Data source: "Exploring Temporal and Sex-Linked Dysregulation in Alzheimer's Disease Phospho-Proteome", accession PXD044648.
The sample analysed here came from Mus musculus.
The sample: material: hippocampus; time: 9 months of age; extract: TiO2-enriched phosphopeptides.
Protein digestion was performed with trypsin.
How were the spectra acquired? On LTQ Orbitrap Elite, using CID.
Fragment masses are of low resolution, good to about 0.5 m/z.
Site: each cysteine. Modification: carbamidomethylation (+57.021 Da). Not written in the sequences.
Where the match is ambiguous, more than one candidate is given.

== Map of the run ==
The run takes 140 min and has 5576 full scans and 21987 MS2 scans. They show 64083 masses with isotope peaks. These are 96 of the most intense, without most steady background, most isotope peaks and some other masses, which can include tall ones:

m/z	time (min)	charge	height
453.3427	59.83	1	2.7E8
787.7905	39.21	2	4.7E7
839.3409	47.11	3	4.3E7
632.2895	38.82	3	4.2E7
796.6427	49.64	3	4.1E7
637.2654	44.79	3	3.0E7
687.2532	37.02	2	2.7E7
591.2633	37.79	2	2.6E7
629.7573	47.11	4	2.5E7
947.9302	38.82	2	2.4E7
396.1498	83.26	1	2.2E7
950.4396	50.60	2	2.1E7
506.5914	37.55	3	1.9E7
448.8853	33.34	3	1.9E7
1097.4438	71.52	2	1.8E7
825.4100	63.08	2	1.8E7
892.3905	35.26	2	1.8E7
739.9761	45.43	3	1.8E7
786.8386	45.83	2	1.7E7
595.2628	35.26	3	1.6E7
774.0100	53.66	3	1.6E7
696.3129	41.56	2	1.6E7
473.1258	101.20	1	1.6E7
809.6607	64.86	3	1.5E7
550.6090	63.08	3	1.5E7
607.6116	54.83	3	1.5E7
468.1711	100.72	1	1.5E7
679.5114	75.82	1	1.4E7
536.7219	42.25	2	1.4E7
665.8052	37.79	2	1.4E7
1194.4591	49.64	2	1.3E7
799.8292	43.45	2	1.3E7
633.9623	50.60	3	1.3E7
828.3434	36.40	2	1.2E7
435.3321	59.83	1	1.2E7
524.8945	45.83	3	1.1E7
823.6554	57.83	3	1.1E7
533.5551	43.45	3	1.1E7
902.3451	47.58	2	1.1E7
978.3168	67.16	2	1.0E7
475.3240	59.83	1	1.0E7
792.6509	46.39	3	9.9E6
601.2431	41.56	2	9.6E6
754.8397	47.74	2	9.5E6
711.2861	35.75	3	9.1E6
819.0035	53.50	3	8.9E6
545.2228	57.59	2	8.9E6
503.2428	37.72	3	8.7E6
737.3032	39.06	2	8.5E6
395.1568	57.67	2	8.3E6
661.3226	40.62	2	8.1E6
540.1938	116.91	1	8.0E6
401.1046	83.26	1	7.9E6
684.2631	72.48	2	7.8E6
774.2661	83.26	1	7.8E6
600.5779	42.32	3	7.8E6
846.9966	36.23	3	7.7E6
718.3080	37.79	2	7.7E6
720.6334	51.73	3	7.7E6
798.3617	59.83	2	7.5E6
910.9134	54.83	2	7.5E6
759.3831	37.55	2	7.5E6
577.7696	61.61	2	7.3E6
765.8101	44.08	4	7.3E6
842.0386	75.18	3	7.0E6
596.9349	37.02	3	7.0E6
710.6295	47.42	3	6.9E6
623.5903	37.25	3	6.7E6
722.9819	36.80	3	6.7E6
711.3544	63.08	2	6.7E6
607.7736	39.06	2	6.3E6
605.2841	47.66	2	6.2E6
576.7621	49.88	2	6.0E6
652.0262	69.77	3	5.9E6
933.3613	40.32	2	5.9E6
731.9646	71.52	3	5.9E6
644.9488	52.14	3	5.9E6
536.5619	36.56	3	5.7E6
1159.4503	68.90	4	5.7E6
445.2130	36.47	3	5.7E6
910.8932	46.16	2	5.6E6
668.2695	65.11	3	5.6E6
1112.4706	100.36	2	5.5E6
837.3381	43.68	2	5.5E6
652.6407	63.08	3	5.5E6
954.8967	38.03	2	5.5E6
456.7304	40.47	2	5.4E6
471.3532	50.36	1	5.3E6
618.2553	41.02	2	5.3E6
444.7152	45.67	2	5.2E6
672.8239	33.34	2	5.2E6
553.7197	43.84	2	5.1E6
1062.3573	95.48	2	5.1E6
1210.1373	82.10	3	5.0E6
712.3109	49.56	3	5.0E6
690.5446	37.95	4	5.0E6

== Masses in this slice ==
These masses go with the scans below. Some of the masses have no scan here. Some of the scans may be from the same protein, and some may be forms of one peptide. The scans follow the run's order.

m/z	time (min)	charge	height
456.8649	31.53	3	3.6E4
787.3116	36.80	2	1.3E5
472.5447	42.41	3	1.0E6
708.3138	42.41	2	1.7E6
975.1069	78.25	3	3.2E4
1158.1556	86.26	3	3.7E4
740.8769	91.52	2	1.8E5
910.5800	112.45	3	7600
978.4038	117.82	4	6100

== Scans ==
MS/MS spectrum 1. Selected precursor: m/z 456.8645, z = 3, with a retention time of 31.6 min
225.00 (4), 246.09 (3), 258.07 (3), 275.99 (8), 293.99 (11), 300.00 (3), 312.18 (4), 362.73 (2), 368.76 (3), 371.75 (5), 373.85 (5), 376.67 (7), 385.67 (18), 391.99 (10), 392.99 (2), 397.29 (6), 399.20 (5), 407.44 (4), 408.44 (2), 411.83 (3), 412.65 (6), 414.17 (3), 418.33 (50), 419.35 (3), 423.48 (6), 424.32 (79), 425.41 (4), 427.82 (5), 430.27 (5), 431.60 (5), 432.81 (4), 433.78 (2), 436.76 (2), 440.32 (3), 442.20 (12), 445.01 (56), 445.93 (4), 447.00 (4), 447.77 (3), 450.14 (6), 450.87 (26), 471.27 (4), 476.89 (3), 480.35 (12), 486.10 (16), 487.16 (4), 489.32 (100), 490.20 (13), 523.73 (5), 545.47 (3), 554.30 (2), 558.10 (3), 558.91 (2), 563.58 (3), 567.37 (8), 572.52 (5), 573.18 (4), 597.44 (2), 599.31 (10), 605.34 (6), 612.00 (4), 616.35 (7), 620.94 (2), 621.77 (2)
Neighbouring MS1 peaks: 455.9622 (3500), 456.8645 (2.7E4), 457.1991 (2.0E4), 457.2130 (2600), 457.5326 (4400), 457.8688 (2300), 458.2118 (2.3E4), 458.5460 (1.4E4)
What it could be:
#1 HSS(+79.97)PSGHLSHSR 50%
#2 HSSPS(+79.97)GHLSHSR 45%
Protein: Testis-expressed protein 2 (Tex2, Q6ZPJ0)
Interpreted peaks (best match): 399.20 is y3, 486.10 is y4, 599.31 is y5, 489.32 is y9²⁺, 391.99 is b3, 385.67 is b7²⁺, 442.20 is b8²⁺, 480.35 is y9-H2O²⁺, 567.37 is y11-H3PO4²⁺, 293.99 is b3-H3PO4, 424.32 is parent-H3PO4³⁺, 450.87 is parent-H2O³⁺, 392.99 is b3 13C, 487.16 is y4 13C

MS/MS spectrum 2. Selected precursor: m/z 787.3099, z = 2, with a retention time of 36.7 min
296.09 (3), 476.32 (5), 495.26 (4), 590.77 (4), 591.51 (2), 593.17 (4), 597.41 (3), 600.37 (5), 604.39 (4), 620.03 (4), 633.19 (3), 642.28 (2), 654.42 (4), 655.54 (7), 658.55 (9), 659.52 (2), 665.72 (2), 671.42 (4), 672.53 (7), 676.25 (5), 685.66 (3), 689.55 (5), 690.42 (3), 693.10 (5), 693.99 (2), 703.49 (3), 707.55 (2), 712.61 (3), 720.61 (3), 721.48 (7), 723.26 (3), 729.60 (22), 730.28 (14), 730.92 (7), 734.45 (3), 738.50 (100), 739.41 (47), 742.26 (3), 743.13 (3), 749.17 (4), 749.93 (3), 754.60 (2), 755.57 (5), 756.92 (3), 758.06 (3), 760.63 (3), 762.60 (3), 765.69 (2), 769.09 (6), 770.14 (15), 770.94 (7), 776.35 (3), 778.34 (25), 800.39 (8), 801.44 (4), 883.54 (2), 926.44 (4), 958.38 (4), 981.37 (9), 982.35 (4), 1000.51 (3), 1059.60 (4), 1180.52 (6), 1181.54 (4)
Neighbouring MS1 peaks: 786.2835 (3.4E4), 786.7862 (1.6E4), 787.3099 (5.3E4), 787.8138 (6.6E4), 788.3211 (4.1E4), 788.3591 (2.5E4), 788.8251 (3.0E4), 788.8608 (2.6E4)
What it could be:
#1 S(+79.97)PEAQT(+79.97)PVQEEAK 99%
Protein: Neurofilament heavy polypeptide (Nefh, P19246)
Interpreted peaks: 476.32 is y4, 604.39 is y5, 703.49 is y6, 800.39 is y7, 981.37 is y8, 1180.52 is y10, 593.17 is b5, 883.54 is y8-H3PO4, 296.09 is b3-H3PO4, 495.26 is b5-H3PO4, 676.25 is b6-H3PO4, 1000.51 is b9-H3PO4, 738.50 is parent-H3PO4²⁺, 778.34 is parent-H2O²⁺, 801.44 is y7 13C, 982.35 is y8 13C, 1181.54 is y10 13C

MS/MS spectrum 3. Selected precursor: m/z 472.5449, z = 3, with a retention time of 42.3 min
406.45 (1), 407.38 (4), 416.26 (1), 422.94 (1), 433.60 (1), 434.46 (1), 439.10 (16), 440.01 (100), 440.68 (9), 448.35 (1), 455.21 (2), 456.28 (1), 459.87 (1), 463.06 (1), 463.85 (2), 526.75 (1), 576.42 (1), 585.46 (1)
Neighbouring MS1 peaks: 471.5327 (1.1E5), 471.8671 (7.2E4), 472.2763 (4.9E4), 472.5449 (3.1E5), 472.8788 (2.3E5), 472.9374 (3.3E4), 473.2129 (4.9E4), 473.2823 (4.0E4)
What it could be:
#1 S(+79.97)PAEAKS(+79.97)PIEVK 90%
Protein: Neurofilament heavy polypeptide (Nefh, P19246)
Interpreted peaks: 440.68 is y7²⁺, 407.38 is b7-H2O²⁺, 440.01 is parent-H3PO4³⁺

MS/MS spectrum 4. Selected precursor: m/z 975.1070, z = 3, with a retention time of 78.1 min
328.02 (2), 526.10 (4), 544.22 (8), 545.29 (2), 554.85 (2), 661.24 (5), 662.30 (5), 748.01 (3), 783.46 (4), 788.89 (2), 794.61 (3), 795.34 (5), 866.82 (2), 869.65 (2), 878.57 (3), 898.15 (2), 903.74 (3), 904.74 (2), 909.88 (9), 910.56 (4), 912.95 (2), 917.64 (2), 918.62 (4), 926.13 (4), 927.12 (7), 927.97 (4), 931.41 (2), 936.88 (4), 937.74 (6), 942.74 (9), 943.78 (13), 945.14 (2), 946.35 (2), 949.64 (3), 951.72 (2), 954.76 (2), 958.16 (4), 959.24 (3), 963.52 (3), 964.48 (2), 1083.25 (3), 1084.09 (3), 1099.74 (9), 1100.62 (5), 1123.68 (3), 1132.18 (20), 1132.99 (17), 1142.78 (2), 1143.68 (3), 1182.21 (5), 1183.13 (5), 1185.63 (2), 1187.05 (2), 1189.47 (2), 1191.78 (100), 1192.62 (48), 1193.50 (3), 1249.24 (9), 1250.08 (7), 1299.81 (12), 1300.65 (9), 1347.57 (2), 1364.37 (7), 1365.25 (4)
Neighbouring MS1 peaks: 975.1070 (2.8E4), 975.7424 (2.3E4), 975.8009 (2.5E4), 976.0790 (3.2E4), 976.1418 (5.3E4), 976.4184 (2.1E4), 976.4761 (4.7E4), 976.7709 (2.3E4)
What it could be:
#1 LADYVVPGCQT(+79.97)VLS(+79.97)PTASEPDTTLTK 40%
#2 LADYVVPGCQTVLS(+79.97)PTAS(+79.97)EPDTTLTK 15%
#3 LADYVVPGCQTVLS(+79.97)PTASEPDTTLT(+79.97)K 10%
#4 LADYVVPGCQT(+79.97)VLSPTAS(+79.97)EPDTTLTK 5%
Protein: HECT domain E3 ubiquitin protein ligase 4 (Hectd4, E9Q2E4), if the peptide is right
Interpreted peaks (best match): 931.41 is b16²⁺, 926.13 is y17-H3PO4²⁺, 544.22 is b5-H2O, 783.46 is b14-H3PO4²⁺, 1132.18 is y20²⁺ or b21-H3PO4²⁺, 942.74 is parent-H3PO4³⁺

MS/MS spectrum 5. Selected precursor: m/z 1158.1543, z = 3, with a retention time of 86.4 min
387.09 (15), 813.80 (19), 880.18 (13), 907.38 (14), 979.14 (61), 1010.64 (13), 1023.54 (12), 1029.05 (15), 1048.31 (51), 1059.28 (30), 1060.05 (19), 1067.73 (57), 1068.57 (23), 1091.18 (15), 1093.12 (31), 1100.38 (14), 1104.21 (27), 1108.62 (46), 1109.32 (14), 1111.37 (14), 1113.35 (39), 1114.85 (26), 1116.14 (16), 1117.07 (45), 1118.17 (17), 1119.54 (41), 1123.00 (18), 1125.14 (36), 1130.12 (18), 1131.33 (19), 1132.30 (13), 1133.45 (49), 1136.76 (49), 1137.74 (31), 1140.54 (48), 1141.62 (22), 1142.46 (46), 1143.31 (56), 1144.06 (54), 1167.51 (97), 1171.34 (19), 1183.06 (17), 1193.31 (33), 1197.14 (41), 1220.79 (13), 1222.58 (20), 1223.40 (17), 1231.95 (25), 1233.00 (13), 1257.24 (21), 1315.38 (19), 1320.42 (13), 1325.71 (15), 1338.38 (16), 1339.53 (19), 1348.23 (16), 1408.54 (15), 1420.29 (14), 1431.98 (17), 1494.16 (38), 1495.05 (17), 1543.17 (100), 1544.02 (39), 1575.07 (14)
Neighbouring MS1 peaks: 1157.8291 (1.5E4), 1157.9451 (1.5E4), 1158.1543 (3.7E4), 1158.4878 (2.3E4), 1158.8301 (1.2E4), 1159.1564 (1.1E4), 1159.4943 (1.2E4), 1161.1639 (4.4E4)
What it could be:
#1 S(+79.97)SDASSES(+79.97)VQTVSQMEVQSLTATSEAANVPDR isolated at M+1 10%
#2 SSDAS(+79.97)SES(+79.97)VQTVSQMEVQSLTATSEAANVPDR isolated at M+1 10%
#3 SSDASS(+79.97)ES(+79.97)VQTVSQMEVQSLTATSEAANVPDR isolated at M+1 10%
#4 SS(+79.97)DASSES(+79.97)VQTVSQMEVQSLTATSEAANVPDR isolated at M+1 10%
Protein: Oxidation resistance protein 1 (Oxr1, Q4KMM3), if the peptide is right
Interpreted peaks (best match): 387.09 is y3, 1059.28 is y10, 1067.73 is y20²⁺, 1117.07 is y21²⁺, 1167.51 is y22²⁺, 1231.95 is y23²⁺, 1338.38 is b12, 907.38 is b16²⁺, 1171.34 is b21²⁺, 1543.17 is b29²⁺, 1420.29 is y26-H2O²⁺, 1320.42 is b12-H2O, 1408.54 is b13-NH3, 1125.14 is parent-H3PO4³⁺

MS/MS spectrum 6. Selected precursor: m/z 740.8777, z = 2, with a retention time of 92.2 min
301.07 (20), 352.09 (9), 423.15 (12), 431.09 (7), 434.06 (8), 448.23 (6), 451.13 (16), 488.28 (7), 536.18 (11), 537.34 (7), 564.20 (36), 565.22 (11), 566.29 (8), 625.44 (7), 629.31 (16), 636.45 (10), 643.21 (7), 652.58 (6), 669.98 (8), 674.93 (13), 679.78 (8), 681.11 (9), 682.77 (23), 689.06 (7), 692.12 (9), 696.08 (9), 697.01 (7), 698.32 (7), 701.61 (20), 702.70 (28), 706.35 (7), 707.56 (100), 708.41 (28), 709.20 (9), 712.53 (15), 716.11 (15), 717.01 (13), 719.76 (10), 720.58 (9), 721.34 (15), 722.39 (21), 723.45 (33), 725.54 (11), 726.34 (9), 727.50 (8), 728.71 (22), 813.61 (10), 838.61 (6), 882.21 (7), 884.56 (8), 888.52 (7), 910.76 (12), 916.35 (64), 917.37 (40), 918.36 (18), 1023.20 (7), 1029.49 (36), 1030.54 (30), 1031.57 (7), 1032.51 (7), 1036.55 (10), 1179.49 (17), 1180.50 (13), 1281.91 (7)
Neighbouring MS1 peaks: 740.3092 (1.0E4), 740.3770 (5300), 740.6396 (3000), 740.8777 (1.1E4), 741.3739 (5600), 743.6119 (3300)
What it could be: unidentified

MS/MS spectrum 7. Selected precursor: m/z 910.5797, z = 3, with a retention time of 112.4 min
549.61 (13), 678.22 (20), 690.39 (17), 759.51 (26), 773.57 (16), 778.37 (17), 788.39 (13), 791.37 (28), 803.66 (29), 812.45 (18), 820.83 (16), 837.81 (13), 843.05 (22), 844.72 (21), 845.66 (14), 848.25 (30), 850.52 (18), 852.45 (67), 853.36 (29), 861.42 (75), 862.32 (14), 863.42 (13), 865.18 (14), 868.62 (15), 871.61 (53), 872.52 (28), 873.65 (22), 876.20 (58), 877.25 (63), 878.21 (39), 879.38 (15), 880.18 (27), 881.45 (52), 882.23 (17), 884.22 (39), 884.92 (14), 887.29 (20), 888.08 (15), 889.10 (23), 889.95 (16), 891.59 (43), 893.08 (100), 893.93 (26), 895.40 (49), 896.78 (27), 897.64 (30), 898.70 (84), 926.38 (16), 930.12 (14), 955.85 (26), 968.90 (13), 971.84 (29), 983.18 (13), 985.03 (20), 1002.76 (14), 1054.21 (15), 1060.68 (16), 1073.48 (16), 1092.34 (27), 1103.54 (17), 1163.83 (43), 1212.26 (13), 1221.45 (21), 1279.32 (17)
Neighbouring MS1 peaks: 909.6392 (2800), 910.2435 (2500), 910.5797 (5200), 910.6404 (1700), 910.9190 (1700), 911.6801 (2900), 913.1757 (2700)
What it could be: not identified

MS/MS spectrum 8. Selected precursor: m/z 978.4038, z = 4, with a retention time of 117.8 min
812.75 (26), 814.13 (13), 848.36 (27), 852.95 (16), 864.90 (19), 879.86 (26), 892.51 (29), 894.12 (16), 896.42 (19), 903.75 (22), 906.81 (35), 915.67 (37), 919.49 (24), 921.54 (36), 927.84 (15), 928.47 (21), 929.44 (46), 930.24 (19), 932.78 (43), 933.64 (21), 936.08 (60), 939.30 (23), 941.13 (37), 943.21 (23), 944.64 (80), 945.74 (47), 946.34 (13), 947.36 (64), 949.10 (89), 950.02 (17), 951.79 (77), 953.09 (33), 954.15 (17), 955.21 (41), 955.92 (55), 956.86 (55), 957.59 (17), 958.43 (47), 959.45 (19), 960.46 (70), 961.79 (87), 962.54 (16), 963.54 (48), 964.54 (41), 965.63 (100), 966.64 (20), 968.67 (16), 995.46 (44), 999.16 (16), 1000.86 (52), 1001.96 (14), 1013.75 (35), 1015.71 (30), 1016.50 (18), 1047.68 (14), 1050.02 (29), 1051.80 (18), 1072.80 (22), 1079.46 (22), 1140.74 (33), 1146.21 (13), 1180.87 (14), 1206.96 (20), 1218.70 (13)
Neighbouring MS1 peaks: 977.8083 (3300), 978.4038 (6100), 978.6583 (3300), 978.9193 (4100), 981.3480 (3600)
What it could be: no peptide assigned

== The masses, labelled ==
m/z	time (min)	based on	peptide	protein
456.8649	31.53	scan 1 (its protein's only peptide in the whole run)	HSS(+79.97)PSGHLSHSR (site uncertain)	Tex2 (rests on one peptide)
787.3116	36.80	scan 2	S(+79.97)PEAQT(+79.97)PVQEEAK	Nefh
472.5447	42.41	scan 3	S(+79.97)PAEAKS(+79.97)PIEVK	Nefh
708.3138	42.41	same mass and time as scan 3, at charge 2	S(+79.97)PAEAKS(+79.97)PIEVK	Nefh
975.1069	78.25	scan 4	LADYVVPGCQT(+79.97)VLS(+79.97)PTASEPDTTLTK (only a guess)	Hectd4, if the peptide is right
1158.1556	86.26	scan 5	S(+79.97)SDASSES(+79.97)VQTVSQMEVQSLTATSEAANVPDR isolated at M+1 (only a guess)	Oxr1, if the peptide is right
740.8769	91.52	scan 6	unlabelled	-
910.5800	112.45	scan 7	unlabelled	-
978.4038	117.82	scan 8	unlabelled	-

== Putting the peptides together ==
- Scans 2 and 3: 2 peptides of Neurofilament heavy polypeptide (Nefh, P19246). These scans cover residues 757-768 and 834-846 of its 1090 residues.